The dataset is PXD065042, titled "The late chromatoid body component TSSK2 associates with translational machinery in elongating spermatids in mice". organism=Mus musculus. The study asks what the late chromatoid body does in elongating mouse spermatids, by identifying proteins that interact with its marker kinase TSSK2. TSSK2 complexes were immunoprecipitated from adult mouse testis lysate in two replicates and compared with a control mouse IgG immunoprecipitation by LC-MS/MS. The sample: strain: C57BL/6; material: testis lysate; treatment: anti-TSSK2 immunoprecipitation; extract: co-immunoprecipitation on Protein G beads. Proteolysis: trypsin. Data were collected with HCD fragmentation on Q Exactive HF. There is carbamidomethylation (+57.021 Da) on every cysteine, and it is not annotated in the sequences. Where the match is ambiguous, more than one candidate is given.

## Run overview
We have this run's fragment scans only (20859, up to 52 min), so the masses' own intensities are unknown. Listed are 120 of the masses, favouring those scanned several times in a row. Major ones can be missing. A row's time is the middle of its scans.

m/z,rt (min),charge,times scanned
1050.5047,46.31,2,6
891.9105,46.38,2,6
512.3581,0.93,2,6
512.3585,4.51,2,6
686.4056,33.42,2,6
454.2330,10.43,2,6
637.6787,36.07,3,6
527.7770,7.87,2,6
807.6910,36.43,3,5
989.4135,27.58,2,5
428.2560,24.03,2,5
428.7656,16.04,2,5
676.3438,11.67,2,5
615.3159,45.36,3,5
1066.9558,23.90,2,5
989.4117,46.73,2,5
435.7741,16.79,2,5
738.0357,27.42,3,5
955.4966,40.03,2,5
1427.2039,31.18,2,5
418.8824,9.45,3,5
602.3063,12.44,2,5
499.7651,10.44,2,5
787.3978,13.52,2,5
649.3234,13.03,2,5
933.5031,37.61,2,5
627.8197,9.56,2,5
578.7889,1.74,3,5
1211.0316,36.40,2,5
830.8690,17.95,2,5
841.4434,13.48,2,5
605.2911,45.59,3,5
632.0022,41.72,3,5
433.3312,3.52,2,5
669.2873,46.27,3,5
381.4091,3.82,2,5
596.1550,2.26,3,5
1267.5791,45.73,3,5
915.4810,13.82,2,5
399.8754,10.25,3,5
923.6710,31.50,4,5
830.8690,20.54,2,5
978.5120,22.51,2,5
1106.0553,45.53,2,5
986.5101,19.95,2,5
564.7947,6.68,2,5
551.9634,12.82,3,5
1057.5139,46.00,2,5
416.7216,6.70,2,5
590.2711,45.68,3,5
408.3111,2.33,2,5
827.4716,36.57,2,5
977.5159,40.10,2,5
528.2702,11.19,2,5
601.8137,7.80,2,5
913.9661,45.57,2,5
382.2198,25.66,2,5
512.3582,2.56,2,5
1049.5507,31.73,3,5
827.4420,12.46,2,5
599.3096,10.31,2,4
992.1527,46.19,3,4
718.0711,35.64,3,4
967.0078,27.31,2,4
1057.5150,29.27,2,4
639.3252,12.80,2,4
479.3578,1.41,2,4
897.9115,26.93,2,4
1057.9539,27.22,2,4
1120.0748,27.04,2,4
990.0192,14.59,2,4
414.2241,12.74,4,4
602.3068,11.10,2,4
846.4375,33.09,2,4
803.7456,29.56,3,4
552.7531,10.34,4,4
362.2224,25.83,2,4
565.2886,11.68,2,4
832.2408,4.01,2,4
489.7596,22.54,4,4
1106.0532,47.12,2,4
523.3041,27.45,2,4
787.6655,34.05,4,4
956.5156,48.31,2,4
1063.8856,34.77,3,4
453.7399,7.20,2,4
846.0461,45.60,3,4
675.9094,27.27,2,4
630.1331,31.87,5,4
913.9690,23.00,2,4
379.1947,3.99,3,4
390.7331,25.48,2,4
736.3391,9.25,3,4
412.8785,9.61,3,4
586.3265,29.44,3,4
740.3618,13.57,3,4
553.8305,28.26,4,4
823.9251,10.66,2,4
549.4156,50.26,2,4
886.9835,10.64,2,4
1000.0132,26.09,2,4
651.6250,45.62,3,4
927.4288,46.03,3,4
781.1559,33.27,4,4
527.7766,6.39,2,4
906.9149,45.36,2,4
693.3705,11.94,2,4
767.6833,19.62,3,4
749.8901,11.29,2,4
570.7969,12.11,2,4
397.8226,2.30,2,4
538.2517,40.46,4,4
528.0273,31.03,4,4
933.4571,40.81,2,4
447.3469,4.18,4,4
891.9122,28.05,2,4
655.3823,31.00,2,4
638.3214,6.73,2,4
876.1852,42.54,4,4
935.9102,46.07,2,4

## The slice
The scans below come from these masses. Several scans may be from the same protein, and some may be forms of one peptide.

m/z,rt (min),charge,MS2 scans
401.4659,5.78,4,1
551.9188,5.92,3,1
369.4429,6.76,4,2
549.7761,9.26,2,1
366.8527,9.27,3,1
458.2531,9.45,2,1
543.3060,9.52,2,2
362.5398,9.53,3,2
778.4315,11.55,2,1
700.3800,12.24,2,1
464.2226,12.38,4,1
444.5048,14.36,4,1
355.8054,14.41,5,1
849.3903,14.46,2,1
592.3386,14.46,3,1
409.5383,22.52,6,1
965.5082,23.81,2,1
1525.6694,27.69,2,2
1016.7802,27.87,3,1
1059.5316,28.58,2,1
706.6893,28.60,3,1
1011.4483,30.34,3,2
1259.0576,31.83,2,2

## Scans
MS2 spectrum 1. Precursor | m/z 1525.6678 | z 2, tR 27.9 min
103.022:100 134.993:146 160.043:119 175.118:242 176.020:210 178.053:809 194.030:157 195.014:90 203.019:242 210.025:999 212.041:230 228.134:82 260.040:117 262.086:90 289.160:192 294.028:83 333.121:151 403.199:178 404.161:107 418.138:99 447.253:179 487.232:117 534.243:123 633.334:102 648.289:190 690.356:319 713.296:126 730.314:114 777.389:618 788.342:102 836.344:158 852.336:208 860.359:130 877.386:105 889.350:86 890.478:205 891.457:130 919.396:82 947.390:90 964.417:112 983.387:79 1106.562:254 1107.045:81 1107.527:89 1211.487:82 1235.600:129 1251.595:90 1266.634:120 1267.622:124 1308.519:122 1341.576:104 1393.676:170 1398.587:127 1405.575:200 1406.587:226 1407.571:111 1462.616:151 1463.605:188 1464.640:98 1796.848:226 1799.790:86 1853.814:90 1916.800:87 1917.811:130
Top candidate: GAINMGDAFSPAPAGTQGPPPMM(+15.99)GMNMNNR selected as M+2 (possible, 60%); alternatively GAINMGDAFSPAPAGTQGPPPMMGM(+15.99)NMNNR selected as M+2 (unlikely, 35%)
The site of the modification is ambiguous.
Assignments for the leading candidate:
175.12 → y1
1406.59 → y12 iso1
1405.58 → y12
289.16 → y2
648.29 → y5
403.20 → y3
836.34 → y7
1462.62 → y13
860.36 → b9-NH3
1917.81 → y18 iso1
713.30 → b8-NH3
534.24 → y4
1308.52 → y11
487.23 → b5
730.31 → b8
964.42 → b10
877.39 → b9
1341.58 → y12-CH4SO
418.14 → internal NMGD
947.39 → b10-NH3
1916.80 → y18
1211.49 → y10
983.39 → y8

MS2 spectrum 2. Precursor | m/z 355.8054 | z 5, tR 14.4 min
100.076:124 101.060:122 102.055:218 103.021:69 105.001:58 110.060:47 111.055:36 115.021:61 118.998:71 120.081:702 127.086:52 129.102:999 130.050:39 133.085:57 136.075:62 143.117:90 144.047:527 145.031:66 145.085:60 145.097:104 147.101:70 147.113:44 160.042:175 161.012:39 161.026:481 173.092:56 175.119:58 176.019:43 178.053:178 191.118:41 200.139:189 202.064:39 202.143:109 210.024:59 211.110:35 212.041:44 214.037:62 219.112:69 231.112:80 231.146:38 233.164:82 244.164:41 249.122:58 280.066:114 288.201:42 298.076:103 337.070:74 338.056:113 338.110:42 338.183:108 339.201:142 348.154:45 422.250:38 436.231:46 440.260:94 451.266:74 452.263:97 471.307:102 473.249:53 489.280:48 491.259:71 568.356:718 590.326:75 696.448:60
Top candidate: ATGKGFVEFAAKPPARK (probable, 90%)
Assignments:
129.10 → y1-H2O
568.36 → y5
120.08 → Imm-F
102.06 → Imm-E
145.10 → a2
471.31 → y4
696.45 → y6
173.09 → b2
348.15 → internal EFA
147.11 → y1
422.25 → internal PPAR

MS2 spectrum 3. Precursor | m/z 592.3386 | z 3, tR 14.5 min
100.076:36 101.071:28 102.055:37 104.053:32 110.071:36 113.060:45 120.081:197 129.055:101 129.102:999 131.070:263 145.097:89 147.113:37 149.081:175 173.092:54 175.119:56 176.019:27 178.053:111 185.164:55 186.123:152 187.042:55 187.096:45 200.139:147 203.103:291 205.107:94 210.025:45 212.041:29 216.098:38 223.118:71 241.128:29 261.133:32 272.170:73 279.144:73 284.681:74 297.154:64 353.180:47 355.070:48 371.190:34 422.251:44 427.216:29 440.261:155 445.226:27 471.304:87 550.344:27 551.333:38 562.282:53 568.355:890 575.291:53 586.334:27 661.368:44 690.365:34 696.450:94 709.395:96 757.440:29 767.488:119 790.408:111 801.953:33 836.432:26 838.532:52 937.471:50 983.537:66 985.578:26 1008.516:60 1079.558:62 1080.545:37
The same neutral mass as scan 2, in a different charge state and at about the same time. Shared peaks include scan 2's b2, y1, y4, y5 and y6.
Top candidate: ATGKGFVEFAAKPPARK (confident, 99%)
Assignments:
129.10 → y1-H2O
568.36 → y5
120.08 → Imm-F
767.49 → y7
790.41 → b8
709.40 → y13²⁺
696.45 → y6
145.10 → a2
471.30 → y4
284.68 → y5²⁺
1079.56 → b11
1008.52 → b10
173.09 → b2
838.53 → y8
937.47 → b9
661.37 → b7
422.25 → internal PPAR
551.33 → y5-NH3
147.11 → y1
102.06 → Imm-E
801.95 → y15²⁺
586.33 → precursor-H2O³⁺
985.58 → y9

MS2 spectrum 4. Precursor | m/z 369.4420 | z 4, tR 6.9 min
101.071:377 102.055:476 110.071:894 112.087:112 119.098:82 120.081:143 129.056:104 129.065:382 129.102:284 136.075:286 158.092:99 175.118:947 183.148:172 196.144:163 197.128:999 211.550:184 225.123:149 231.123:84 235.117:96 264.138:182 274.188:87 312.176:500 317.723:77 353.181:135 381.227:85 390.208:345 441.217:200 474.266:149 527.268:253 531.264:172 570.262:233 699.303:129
Top candidate: QIQLRHEEEHR (confident, 99%)
Assignments:
175.12 → y1
110.07 → Imm-H
312.18 → y2
102.06 → Imm-E
101.07 → a1
570.26 → y4
441.22 → y3
225.12 → b2-NH3
353.18 → b3-NH3
699.30 → y5
112.09 → Imm-R-NH3
158.09 → y1-NH3

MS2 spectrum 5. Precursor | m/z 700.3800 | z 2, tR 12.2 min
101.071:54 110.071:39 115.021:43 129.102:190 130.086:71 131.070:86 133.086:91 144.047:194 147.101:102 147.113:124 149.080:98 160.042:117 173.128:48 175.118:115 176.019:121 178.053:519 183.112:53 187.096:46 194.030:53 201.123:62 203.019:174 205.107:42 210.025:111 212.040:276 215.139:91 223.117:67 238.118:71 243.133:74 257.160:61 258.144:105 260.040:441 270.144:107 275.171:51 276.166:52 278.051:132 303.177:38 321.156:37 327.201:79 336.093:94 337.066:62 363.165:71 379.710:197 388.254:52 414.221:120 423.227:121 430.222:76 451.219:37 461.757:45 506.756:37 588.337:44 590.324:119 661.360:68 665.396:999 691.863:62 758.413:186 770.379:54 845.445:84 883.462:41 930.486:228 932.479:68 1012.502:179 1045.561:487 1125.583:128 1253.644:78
Top candidate: LEELRNQELQK (probable, 90%)
Assignments:
129.10 → y1-H2O
1012.50 → b8
1125.58 → b9
147.11 → y1
258.14 → y2-NH3
215.14 → a2
1253.64 → b10
243.13 → b2
130.09 → y1-NH3
691.86 → precursor-NH3²⁺
257.16 → y2-H2O
101.07 → Imm-Q
388.25 → y3
275.17 → y2
883.46 → b7
506.76 → b8²⁺

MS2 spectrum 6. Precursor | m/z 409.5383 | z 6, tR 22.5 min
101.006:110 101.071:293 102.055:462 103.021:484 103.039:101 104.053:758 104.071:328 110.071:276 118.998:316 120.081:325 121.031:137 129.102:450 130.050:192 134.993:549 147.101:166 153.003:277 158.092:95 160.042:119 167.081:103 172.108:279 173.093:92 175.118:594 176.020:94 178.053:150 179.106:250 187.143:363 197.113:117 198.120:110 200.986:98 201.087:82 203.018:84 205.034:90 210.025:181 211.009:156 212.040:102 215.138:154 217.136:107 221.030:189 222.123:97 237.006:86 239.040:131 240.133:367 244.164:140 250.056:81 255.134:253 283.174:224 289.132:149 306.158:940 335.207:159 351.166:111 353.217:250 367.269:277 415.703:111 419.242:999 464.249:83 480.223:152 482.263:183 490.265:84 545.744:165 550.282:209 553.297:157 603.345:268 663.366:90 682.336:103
Top candidate: EKLEAEMEAARHEHQLMLMR (probable, 90%)
Assignments:
419.24 → y3
306.16 → y2
104.05 → Imm-M
175.12 → y1
102.06 → a1
240.13 → b2-H2O
101.07 → Imm-Q
110.07 → Imm-H
353.22 → b3-H2O
550.28 → y4
482.26 → b4-H2O
553.30 → b5-H2O
289.13 → y2-NH3
682.34 → b6-H2O
158.09 → y1-NH3
663.37 → y5

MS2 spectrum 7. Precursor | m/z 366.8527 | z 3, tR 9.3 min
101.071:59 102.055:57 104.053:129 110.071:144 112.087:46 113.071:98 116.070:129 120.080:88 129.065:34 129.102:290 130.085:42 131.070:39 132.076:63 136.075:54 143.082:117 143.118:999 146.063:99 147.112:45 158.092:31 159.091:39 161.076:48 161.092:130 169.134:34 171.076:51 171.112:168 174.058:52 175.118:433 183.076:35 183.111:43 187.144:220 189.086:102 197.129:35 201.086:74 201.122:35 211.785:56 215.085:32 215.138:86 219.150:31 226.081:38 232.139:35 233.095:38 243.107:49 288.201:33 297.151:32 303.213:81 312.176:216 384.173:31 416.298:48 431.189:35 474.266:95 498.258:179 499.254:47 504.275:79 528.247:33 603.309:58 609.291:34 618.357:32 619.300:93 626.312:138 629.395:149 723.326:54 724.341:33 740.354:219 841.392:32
Top candidate: AVSTNQWHR (confident, 99%)
Assignments:
143.12 → a2
175.12 → y1
740.35 → y5
312.18 → y2
498.26 → y3
171.11 → b2
110.07 → Imm-H
626.31 → y4
161.09 → internal ST-CO
189.09 → internal ST
101.07 → Imm-Q
723.33 → y5-NH3
171.08 → internal ST-H2O
243.11 → internal NQ
112.09 → Imm-R-NH3
159.09 → Imm-W
431.19 → internal STNQ
609.29 → y4-NH3
841.39 → y6
158.09 → y1-NH3

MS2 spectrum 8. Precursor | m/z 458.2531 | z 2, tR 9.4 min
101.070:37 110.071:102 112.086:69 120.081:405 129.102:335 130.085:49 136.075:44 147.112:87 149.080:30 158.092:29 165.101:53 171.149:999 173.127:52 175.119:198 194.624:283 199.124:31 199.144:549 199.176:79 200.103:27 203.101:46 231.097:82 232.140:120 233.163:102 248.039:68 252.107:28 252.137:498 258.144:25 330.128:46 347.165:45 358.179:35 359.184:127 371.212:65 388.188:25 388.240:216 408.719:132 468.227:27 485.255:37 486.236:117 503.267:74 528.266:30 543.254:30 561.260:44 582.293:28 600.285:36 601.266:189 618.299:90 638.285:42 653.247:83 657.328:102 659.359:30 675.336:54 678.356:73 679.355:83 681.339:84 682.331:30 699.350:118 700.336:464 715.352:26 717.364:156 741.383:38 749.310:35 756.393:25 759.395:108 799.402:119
Top candidate: VVVDDRGR (confident, 99%)
Assignments:
171.15 → a2
199.14 → b2
252.14 → y4²⁺
700.34 → y6-NH3
388.24 → y3
175.12 → y1
601.27 → y5-NH3
717.36 → y6
408.72 → y7²⁺
359.18 → y6²⁺
232.14 → y2
799.40 → y7-NH3
699.35 → y6-H2O
486.24 → y4-NH3
618.30 → y5
503.27 → y4
112.09 → Imm-R-NH3
371.21 → y3-NH3
330.13 → internal VDD
741.38 → b7
485.26 → y4-H2O
600.29 → y5-H2O
528.27 → b5
158.09 → y1-NH3

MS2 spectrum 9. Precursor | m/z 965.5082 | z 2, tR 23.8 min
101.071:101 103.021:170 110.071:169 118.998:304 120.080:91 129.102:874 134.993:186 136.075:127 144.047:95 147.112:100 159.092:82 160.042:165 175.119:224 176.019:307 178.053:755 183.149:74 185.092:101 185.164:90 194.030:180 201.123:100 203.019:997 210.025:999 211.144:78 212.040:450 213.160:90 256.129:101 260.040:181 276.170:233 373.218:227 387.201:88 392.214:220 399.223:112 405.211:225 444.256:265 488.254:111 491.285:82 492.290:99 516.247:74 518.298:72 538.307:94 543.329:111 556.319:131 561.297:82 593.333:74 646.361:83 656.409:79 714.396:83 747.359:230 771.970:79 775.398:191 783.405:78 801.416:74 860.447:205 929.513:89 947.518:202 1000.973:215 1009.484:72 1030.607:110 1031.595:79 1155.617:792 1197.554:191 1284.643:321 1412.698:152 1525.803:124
Top candidate: FKELQEPECIIVAPTR (confident, 98%)
Assignments:
1155.62 → y10
444.26 → y4
276.17 → b2
373.22 → y3
405.21 → b3
175.12 → y1
775.40 → b6
1525.80 → y13
543.33 → y5
101.07 → Imm-Q
120.08 → Imm-F
929.51 → y8
387.20 → b3-H2O
646.36 → b5
656.41 → y6
516.25 → internal ECII
518.30 → b4

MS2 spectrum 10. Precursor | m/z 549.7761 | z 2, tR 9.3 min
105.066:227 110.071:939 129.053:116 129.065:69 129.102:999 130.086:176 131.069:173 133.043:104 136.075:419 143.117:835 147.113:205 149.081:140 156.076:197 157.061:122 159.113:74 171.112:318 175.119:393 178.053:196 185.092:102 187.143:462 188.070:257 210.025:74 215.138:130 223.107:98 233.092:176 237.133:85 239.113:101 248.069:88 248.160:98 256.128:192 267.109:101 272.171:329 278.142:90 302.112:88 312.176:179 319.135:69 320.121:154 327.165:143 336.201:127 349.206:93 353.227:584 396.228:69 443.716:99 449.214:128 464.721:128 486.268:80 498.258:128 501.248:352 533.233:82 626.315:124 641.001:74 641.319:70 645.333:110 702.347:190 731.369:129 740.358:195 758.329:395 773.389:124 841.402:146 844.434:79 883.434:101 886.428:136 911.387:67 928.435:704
Same neutral mass as scan 7, at another charge and at about the same time. Recurring here: scan 7's b2, y1, y2, y3, y4, y5 and y6.
Top candidate: AVSTNQWHR (confident, 99%)
Assignments:
110.07 → Imm-H
143.12 → a2
928.44 → y7
175.12 → y1
171.11 → b2
740.36 → y5
312.18 → y2
841.40 → y6
498.26 → y3
464.72 → y7²⁺
626.32 → y4

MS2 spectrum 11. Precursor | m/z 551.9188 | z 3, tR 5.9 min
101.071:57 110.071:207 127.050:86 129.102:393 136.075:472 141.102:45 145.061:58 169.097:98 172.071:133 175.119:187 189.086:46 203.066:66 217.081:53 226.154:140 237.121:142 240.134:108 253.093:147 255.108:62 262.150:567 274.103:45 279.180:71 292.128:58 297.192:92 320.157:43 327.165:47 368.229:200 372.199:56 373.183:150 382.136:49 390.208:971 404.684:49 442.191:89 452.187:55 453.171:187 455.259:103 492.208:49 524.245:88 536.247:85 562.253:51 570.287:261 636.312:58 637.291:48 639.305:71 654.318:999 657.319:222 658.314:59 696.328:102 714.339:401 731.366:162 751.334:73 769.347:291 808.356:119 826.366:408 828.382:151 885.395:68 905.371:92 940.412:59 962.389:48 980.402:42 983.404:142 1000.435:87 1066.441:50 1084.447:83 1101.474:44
Top candidate: KPAASDSGNGDTYQSR (confident, 99%)
Assignments:
654.32 → y5
390.21 → y3
262.15 → y2
136.08 → Imm-Y
826.37 → y7
714.34 → b8
769.35 → y6
570.29 → b6
657.32 → b7
368.23 → b4
175.12 → y1
828.38 → b9
373.18 → y3-NH3
983.40 → b11-NH3
226.15 → b2
172.07 → internal GN
808.36 → y7-H2O
240.13 → internal PAA
455.26 → b5
696.33 → b8-H2O
169.10 → internal PA
297.19 → b3
442.19 → internal PAASD
1000.44 → b11
127.05 → internal SG-H2O
536.25 → y4-NH3
751.33 → y6-H2O
279.18 → b3-H2O
639.31 → b7-H2O
203.07 → internal SD
940.41 → y8
636.31 → y5-H2O
145.06 → internal SG
292.13 → internal YQ
101.07 → Imm-Q
372.20 → y3-H2O
217.08 → internal DT
492.21 → b11-NH3²⁺
404.68 → y7-H2O²⁺
637.29 → y5-NH3
327.17 → internal PAAS
189.09 → internal DT-CO
274.10 → internal ASD
141.10 → internal PA-CO
1101.47 → b12
320.16 → b7-H2O²⁺
980.40 → y9-NH3

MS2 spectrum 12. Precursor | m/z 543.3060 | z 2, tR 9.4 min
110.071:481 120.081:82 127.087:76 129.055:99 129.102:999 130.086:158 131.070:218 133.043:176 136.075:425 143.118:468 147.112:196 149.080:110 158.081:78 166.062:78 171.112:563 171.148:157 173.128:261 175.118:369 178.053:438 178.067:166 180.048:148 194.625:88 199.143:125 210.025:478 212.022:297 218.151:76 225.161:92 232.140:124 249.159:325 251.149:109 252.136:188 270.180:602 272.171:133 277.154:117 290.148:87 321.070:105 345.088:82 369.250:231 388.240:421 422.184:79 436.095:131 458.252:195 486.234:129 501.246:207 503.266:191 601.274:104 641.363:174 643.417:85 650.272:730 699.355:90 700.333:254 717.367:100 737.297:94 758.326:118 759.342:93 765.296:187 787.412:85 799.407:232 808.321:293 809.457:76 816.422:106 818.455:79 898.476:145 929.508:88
Against scan 8, this peptide measures about 170.11 Da heavier. The peaks in common include that scan's y1, y2, y3, y4 and y6. Shifted by that mass: scan 8's b2 to 369.25 (b4 here).
Top candidate: AVVVVDDRGR (confident, 99%)
Assignments:
270.18 → b3
171.11 → b2
143.12 → a2
388.24 → y3
175.12 → y1
700.33 → y6-NH3
799.41 → y7-NH3
369.25 → b4
458.25 → y8²⁺
503.27 → y4
898.48 → y8-NH3
232.14 → y2
816.42 → y7
601.27 → y5-NH3
717.37 → y6
699.36 → y6-H2O

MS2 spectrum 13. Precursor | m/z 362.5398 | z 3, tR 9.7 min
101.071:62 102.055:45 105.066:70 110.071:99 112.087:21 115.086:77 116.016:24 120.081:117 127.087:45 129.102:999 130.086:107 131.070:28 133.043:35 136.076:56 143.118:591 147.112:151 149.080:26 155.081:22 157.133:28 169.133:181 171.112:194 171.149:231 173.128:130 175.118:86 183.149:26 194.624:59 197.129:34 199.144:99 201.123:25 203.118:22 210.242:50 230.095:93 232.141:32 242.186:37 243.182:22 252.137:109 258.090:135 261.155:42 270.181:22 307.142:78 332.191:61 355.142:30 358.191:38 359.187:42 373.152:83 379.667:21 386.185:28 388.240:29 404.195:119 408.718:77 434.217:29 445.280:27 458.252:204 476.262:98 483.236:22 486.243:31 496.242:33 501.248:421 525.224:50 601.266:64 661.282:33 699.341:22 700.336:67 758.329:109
The same neutral mass as scan 12, in a different charge state and at about the same time. Recurring here: scan 12's b2, b3, y1, y2, y3 and y8²⁺.
Top candidate: AVVVVDDRGR (confident, 99%)
Assignments:
143.12 → a2
458.25 → y8²⁺
171.11 → b2
252.14 → y4²⁺
175.12 → y1
408.72 → y7²⁺
700.34 → y6-NH3
601.27 → y5-NH3
194.62 → y3²⁺
359.19 → y6²⁺
242.19 → a3
232.14 → y2
486.24 → y4-NH3
388.24 → y3
270.18 → b3
699.34 → y6-H2O
112.09 → Imm-R-NH3

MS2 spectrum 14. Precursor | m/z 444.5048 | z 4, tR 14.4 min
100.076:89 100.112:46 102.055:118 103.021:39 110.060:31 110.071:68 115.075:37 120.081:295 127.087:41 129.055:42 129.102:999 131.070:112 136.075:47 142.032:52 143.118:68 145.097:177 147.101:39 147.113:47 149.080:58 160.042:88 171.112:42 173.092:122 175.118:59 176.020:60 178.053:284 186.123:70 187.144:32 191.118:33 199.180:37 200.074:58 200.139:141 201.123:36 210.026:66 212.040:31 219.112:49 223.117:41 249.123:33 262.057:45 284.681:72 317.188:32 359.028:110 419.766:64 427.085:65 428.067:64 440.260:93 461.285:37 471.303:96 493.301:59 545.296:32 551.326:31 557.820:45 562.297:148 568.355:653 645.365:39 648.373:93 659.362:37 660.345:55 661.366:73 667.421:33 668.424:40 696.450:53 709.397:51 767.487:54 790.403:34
Same neutral mass as scan 2, at another charge and at about the same time. Shared peaks include that scan's b2, y1, y4, y5 and y6.
Top candidate: ATGKGFVEFAAKPPARK (confident, 99%)
Assignments:
129.10 → y1-H2O
568.36 → y5
120.08 → Imm-F
145.10 → a2
562.30 → b6
173.09 → b2
102.06 → Imm-E
471.30 → y4
661.37 → b7
284.68 → y5²⁺
419.77 → y8²⁺
493.30 → y9²⁺
767.49 → y7
696.45 → y6
709.40 → y13²⁺
147.11 → y1
557.82 → y10²⁺
790.40 → b8
551.33 → y5-NH3

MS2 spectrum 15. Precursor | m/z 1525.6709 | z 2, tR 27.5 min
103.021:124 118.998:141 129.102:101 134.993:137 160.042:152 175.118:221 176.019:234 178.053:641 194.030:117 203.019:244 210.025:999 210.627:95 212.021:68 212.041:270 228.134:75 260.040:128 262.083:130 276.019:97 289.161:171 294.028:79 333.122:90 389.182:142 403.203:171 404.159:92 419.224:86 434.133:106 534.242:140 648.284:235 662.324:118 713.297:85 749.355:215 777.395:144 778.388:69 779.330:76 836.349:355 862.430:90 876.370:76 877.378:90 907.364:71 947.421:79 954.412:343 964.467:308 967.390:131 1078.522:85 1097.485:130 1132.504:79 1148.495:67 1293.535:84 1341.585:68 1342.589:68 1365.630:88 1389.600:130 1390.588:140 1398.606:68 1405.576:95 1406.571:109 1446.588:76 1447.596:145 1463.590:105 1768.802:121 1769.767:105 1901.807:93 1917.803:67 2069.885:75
Top candidate: GAINMGDAFSPAPAGTQGPPPM(+15.99)MGMNMNNR selected as M+2 (possible, 40%); alternatively GAINM(+15.99)GDAFSPAPAGTQGPPPMMGMNMNNR selected as M+2 (unlikely, 15%); alternatively GAINMGDAFSPAP(+15.99)AGTQGPPPMMGMNMNNR selected as M+2 (unlikely, 10%); alternatively GAINMGDAFSP(+15.99)APAGTQGPPPMMGMNMNNR selected as M+2 (unlikely, 5%)
The site of the modification is ambiguous.
Assignments for the leading candidate:
836.35 → y7
648.28 → y5
175.12 → y1
289.16 → y2
403.20 → y3
534.24 → y4
967.39 → y8
1406.57 → y12 iso1
1405.58 → y12
877.38 → b9
713.30 → b8-NH3
1132.50 → b12
779.33 → y6
1342.59 → y12-CH4SO iso1
1341.59 → y12-CH4SO
1398.61 → y13-CH4SO

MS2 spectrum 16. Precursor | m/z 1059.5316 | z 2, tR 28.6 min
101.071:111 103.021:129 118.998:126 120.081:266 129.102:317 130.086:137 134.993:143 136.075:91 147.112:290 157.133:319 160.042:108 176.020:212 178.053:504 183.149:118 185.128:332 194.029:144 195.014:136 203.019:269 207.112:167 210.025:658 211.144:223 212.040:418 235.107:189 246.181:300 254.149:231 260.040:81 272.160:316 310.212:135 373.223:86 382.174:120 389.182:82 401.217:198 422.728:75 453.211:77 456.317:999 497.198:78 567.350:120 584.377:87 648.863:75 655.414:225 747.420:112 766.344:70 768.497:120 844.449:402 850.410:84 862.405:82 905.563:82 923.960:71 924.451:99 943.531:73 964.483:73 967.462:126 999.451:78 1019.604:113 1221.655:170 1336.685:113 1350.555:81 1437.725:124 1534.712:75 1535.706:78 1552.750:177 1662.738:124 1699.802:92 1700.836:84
Top candidate: AISFFDTDSDNHLAQPLVK (confident, 99%)
Assignments:
456.32 → y4
185.13 → b2
157.13 → a2
129.10 → y1-H2O
272.16 → b3
246.18 → y2
147.11 → y1
120.08 → Imm-F
254.15 → b3-H2O
655.41 → y6
211.14 → internal PL
401.22 → b4-H2O
235.11 → internal SF
1552.75 → y14
1221.66 → y11
207.11 → internal SF-CO
130.09 → y1-NH3
310.21 → internal PLV
967.46 → y17²⁺
1662.74 → b15
1437.73 → y13
382.17 → internal SFF
567.35 → y5-NH3
768.50 → y7
183.15 → internal PL-CO
1336.69 → y12
1019.60 → y9
101.07 → Imm-Q
1699.80 → y15
584.38 → y5
850.41 → y15²⁺
905.56 → y8
1350.56 → b12
497.20 → internal SFFD
1535.71 → y14-NH3
923.96 → y16²⁺

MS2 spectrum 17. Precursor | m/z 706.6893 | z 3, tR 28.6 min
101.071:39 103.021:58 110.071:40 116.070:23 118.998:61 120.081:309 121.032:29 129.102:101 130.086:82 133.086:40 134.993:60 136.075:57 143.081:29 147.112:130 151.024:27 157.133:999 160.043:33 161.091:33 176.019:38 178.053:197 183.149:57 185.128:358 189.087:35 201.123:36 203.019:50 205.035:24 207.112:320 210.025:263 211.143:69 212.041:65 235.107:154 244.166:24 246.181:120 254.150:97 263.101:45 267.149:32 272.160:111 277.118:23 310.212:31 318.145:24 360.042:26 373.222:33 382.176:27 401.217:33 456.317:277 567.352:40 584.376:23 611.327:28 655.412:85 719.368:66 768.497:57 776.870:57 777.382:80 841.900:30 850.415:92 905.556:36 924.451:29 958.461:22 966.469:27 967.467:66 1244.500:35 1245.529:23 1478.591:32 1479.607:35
The same neutral mass as scan 16, at another charge and at about the same time. The peaks in common include that scan's y2, y4, y5, y6, y7, y8, y15²⁺ and y17²⁺.
Top candidate: AISFFDTDSDNHLAQPLVK (confident, 99%)
Assignments:
157.13 → a2
185.13 → b2
207.11 → internal SF-CO
120.08 → Imm-F
456.32 → y4
235.11 → internal SF
147.11 → y1
246.18 → y2
272.16 → b3
129.10 → y1-H2O
254.15 → b3-H2O
850.42 → y15²⁺
655.41 → y6
130.09 → y1-NH3
211.14 → internal PL
719.37 → y13²⁺
967.47 → y17²⁺
768.50 → y7
183.15 → internal PL-CO
263.10 → internal FD
110.07 → Imm-H
567.35 → y5-NH3
101.07 → Imm-Q
905.56 → y8
201.12 → internal IS
401.22 → b4-H2O
310.21 → internal PLV
841.90 → y15-NH3²⁺
611.33 → y11²⁺
382.18 → internal SFF
244.17 → a3
584.38 → y5
958.46 → y17-H2O²⁺

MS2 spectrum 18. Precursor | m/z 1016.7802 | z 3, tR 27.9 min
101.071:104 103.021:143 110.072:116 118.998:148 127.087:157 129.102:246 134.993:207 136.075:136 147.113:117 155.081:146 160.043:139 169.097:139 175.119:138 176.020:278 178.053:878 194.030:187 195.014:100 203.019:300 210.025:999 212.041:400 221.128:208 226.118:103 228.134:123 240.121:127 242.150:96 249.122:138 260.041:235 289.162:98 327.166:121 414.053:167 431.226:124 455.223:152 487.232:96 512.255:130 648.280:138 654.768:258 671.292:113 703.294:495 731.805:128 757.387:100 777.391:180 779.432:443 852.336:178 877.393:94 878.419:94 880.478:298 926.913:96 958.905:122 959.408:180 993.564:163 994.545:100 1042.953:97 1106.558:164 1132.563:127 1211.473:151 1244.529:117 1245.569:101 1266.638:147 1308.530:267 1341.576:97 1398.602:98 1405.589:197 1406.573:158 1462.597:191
Top candidate: GAINMGDAFSPAPAGTQGPPPMMGM(+15.99)NMNNR (likely, 80%); alternatively GAINMGDAFSPAPAGTQGPPPMMGMNM(+15.99)NNR (unlikely, 5%)
The site of the modification is ambiguous.
Assignments for the leading candidate:
703.29 → y12²⁺
1308.53 → y11
654.77 → y11²⁺
1405.59 → y12
1462.60 → y13
959.41 → y18²⁺ iso1
852.34 → y7
455.22 → internal PAGTQ
1211.47 → y10
175.12 → y1
648.28 → y5
731.81 → y13²⁺
958.91 → y18²⁺
327.17 → internal PAGT
1244.53 → y24-NH3²⁺
671.29 → y12-CH4SO²⁺
101.07 → a2
226.12 → internal PAG
289.16 → y2
1398.60 → y13-CH4SO
1042.95 → y20²⁺
1341.58 → y12-CH4SO
926.91 → y18-CH4SO²⁺
487.23 → b5
242.15 → b3
877.39 → b9

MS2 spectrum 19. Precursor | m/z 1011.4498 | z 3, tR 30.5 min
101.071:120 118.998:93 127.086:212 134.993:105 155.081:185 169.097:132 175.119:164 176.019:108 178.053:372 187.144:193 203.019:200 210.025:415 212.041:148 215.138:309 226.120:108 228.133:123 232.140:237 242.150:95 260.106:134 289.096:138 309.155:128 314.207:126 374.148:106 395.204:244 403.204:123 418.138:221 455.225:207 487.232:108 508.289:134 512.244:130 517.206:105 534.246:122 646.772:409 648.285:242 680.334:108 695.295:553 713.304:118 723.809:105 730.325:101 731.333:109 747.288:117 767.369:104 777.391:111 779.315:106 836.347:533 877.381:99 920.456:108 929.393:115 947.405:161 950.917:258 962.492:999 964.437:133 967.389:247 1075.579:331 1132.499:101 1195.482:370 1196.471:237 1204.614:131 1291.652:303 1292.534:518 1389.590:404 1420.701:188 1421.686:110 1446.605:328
Top candidate: GAINMGDAFSPAPAGTQGPPPMMGMNMNNR (confident, 99%)
Assignments:
695.30 → y12²⁺
836.35 → y7
1292.53 → y11
646.77 → y11²⁺
1389.59 → y12
1195.48 → y10
1446.61 → y13
950.92 → y18²⁺
967.39 → y8
648.29 → y5
418.14 → internal NMGD
127.09 → internal GP-CO
455.23 → internal PAGTQ
155.08 → internal GP
175.12 → y1
169.10 → internal PA
512.24 → internal PAGTQG
403.20 → y3
228.13 → internal IN
534.25 → y4
101.07 → a2
487.23 → b5
226.12 → internal PAG
723.81 → y13²⁺
730.33 → b8
1132.50 → b12
877.38 → b9
242.15 → b3

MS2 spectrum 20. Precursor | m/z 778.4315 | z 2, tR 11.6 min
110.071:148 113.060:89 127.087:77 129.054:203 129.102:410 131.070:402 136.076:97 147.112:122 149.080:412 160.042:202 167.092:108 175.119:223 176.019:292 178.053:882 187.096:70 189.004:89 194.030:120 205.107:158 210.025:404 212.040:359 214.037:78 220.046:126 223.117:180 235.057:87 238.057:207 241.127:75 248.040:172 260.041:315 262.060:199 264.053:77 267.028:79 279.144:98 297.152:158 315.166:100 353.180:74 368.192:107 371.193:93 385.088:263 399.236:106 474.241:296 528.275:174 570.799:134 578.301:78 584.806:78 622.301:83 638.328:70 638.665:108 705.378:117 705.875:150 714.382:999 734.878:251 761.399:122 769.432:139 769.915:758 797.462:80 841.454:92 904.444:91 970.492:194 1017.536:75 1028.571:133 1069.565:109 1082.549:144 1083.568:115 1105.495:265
Compared with scan 5, this peptide measures about 156.10 Da heavier. Recurring here: that scan's y1. Shifted by that mass, divided by the ion's charge: scan 5's b2 to 399.24 (b3 here), b8²⁺ to 584.81 (b9²⁺ here).
Top candidate: RLEELRNQELQK (probable, 90%)
Assignments:
769.92 → precursor-NH3²⁺
129.10 → y1-H2O
528.28 → b4
705.88 → b11²⁺ iso1
769.43 → precursor-H2O²⁺
570.80 → y9-NH3²⁺
1028.57 → y8
147.11 → y1
705.38 → b11²⁺
399.24 → b3
371.19 → y6-H2O²⁺
797.46 → b6
584.81 → b9²⁺

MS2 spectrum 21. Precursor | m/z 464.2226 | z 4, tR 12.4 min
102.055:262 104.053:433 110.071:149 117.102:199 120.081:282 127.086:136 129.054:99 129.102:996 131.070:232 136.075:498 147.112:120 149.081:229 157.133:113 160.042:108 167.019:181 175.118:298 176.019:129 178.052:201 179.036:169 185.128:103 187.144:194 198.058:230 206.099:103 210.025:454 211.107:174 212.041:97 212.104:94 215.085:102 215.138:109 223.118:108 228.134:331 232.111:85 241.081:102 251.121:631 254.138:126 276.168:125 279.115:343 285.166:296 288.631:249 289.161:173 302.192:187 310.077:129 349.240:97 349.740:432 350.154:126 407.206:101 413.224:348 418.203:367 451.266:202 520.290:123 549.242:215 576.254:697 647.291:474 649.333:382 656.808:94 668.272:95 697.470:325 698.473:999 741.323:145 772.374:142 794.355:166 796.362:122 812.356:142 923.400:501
Top candidate: RQQEGGFKPNYMENR (confident, 99%)
Assignments:
923.40 → y7
136.08 → Imm-Y
104.05 → Imm-M
418.20 → y3
413.22 → b3
175.12 → y1
285.17 → b2
120.08 → Imm-F
102.06 → Imm-E
549.24 → y4
289.16 → y2
656.81 → y11²⁺

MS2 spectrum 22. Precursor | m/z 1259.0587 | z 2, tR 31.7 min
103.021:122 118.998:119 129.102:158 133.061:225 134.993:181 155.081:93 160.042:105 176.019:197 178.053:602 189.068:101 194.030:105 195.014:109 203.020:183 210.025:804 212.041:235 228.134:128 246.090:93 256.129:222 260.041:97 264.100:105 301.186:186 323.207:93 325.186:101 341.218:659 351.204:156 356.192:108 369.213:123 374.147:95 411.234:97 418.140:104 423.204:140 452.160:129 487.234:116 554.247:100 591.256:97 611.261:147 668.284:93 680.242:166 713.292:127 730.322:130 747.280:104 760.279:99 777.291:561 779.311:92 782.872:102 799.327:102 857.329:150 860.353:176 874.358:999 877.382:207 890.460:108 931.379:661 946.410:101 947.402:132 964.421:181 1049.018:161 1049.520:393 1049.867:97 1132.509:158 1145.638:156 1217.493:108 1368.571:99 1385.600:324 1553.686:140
Relative to scan 19, this peptide measures about 515.22 Da lighter. Shared peaks include that scan's b5, b8, b9 and b12. Moved by the same mass: scan 19's y5 to 133.06 (y1 here), y8 to 452.16 (y4 here), y12 to 874.36 (y8 here), y13 to 931.38 (y9 here).
Top candidate: GAINMGDAFSPAPAGTQGPPPMMGMN (probable, 90%)
Assignments:
874.36 → y8
931.38 → y9
1385.60 → y14
133.06 → y1
256.13 → internal SPA
877.38 → b9
964.42 → b10
860.35 → b9-NH3
1132.51 → b12
857.33 → y8-NH3
423.20 → internal PPPM
1553.69 → y16
947.40 → b10-NH3
730.32 → b8
452.16 → y4
713.29 → b8-NH3
487.23 → b5
356.19 → b4
1217.49 → y12
264.10 → y2
418.14 → internal NMGD
946.41 → b10-H2O
554.25 → internal PPPMM
1368.57 → y14-NH3
760.28 → y7-NH3
246.09 → y2-H2O

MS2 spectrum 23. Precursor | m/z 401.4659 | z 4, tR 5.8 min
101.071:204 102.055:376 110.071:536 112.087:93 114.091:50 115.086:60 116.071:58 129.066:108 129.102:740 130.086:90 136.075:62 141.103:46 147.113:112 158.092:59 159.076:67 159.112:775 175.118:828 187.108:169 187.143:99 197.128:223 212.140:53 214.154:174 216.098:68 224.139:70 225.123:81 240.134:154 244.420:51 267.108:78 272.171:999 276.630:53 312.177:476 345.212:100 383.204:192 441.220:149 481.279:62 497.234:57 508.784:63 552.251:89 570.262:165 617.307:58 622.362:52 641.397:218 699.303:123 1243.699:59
Compared with scan 4, this peptide measures about 128.10 Da heavier. The peaks in common include scan 4's y1, y2, y3, y4 and y5.
Top candidate: KQIQLRHEEEHR (confident, 99%)
Assignments:
175.12 → y1
110.07 → Imm-H
312.18 → y2
102.06 → Imm-E
101.07 → Imm-Q
570.26 → y4
240.13 → b2-NH3
441.22 → y3
699.30 → y5
112.09 → Imm-R-NH3
552.25 → y4-H2O
508.78 → b8-NH3²⁺
481.28 → b4-NH3
158.09 → y1-NH3
617.31 → y9²⁺
276.63 → y4-H2O²⁺

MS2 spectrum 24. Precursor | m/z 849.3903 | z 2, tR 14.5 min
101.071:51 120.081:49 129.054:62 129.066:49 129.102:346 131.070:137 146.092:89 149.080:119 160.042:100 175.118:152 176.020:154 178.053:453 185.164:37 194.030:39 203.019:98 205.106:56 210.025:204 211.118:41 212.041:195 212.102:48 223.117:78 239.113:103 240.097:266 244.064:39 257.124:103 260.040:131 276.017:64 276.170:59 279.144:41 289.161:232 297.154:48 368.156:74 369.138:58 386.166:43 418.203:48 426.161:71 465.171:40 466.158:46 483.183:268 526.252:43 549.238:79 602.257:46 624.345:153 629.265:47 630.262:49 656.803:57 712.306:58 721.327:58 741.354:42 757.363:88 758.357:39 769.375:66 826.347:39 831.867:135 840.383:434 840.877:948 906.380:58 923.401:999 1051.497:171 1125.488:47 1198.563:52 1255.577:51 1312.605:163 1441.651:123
Relative to scan 21, the neutral mass is about 156.10 Da lighter. The peaks in common include that scan's y1, y2, y3, y4, y7 and y11²⁺. Moved by the same mass: scan 21's b3 to 257.12 (b2 here).
Top candidate: QQEGGFKPNYMENR (confident, 99%)
Assignments:
923.40 → y7
840.88 → precursor-NH3²⁺
840.38 → precursor-H2O²⁺
483.18 → b5-NH3
240.10 → b2-NH3
289.16 → y2
1051.50 → y8
1312.61 → y11
175.12 → y1
1441.65 → y12
239.11 → b2-H2O
257.12 → b2
757.36 → b7-H2O
549.24 → y4
368.16 → b3-H2O
426.16 → b4-NH3
276.17 → internal FK
369.14 → b3-NH3
721.33 → y12²⁺
906.38 → y7-NH3
712.31 → y5
656.80 → y11²⁺
1198.56 → y9
101.07 → a1
1255.58 → y10
120.08 → Imm-F
212.10 → internal PN
418.20 → y3
629.27 → b6-H2O
386.17 → b3
526.25 → y8²⁺
826.35 → y6

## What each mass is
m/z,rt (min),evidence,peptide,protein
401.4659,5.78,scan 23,KQIQLRHEEEHR,Pspc1
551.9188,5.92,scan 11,KPAASDSGNGDTYQSR,Ddx4
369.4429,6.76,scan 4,QIQLRHEEEHR,Pspc1
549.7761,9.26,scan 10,AVSTNQWHR,Sec23ip
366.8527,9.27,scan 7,AVSTNQWHR,Sec23ip
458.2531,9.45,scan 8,VVVDDRGR,Pspc1
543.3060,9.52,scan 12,AVVVVDDRGR,Pspc1
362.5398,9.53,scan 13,AVVVVDDRGR,Pspc1
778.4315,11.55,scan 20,RLEELRNQELQK,Pspc1
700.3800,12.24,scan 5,LEELRNQELQK,Pspc1
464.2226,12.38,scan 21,RQQEGGFKPNYMENR,Pspc1
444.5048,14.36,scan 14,ATGKGFVEFAAKPPARK,Pspc1
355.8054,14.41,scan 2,ATGKGFVEFAAKPPARK,Pspc1
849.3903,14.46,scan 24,QQEGGFKPNYMENR,Pspc1
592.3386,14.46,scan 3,ATGKGFVEFAAKPPARK,Pspc1
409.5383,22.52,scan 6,EKLEAEMEAARHEHQLMLMR,Pspc1
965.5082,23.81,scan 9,FKELQEPECIIVAPTR,Ddx4
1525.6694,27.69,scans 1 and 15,GAINMGDAFSPAPAGTQGPPPMM(+15.99)GMNMNNR selected as M+2 (site uncertain),Pspc1
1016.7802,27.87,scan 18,GAINMGDAFSPAPAGTQGPPPMMGM(+15.99)NMNNR (site uncertain),Pspc1
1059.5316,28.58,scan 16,AISFFDTDSDNHLAQPLVK,Ddx4
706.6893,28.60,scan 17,AISFFDTDSDNHLAQPLVK,Ddx4
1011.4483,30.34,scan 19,GAINMGDAFSPAPAGTQGPPPMMGMNMNNR,Pspc1
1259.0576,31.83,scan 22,GAINMGDAFSPAPAGTQGPPPMMGMN,Pspc1

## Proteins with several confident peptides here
- Scans 1, 2, 3, 4, 5, 6, 8, 12, 13, 14, 18, 19, 20, 21, 22, 23 and 24: 12 peptides of Paraspeckle component 1 (Pspc1, Q8R326). These scans cover residues 184-210, 301-320, 332-343, 345-356, 373-387 and 400-429 of its 523 residues. Scan 15 may belong here too.
- Scans 9, 11, 16 and 17: 3 peptides of ATP-dependent RNA helicase DDX4 (Ddx4, Q61496). These scans cover residues 161-176, 333-348 and 613-631 of its 702 residues.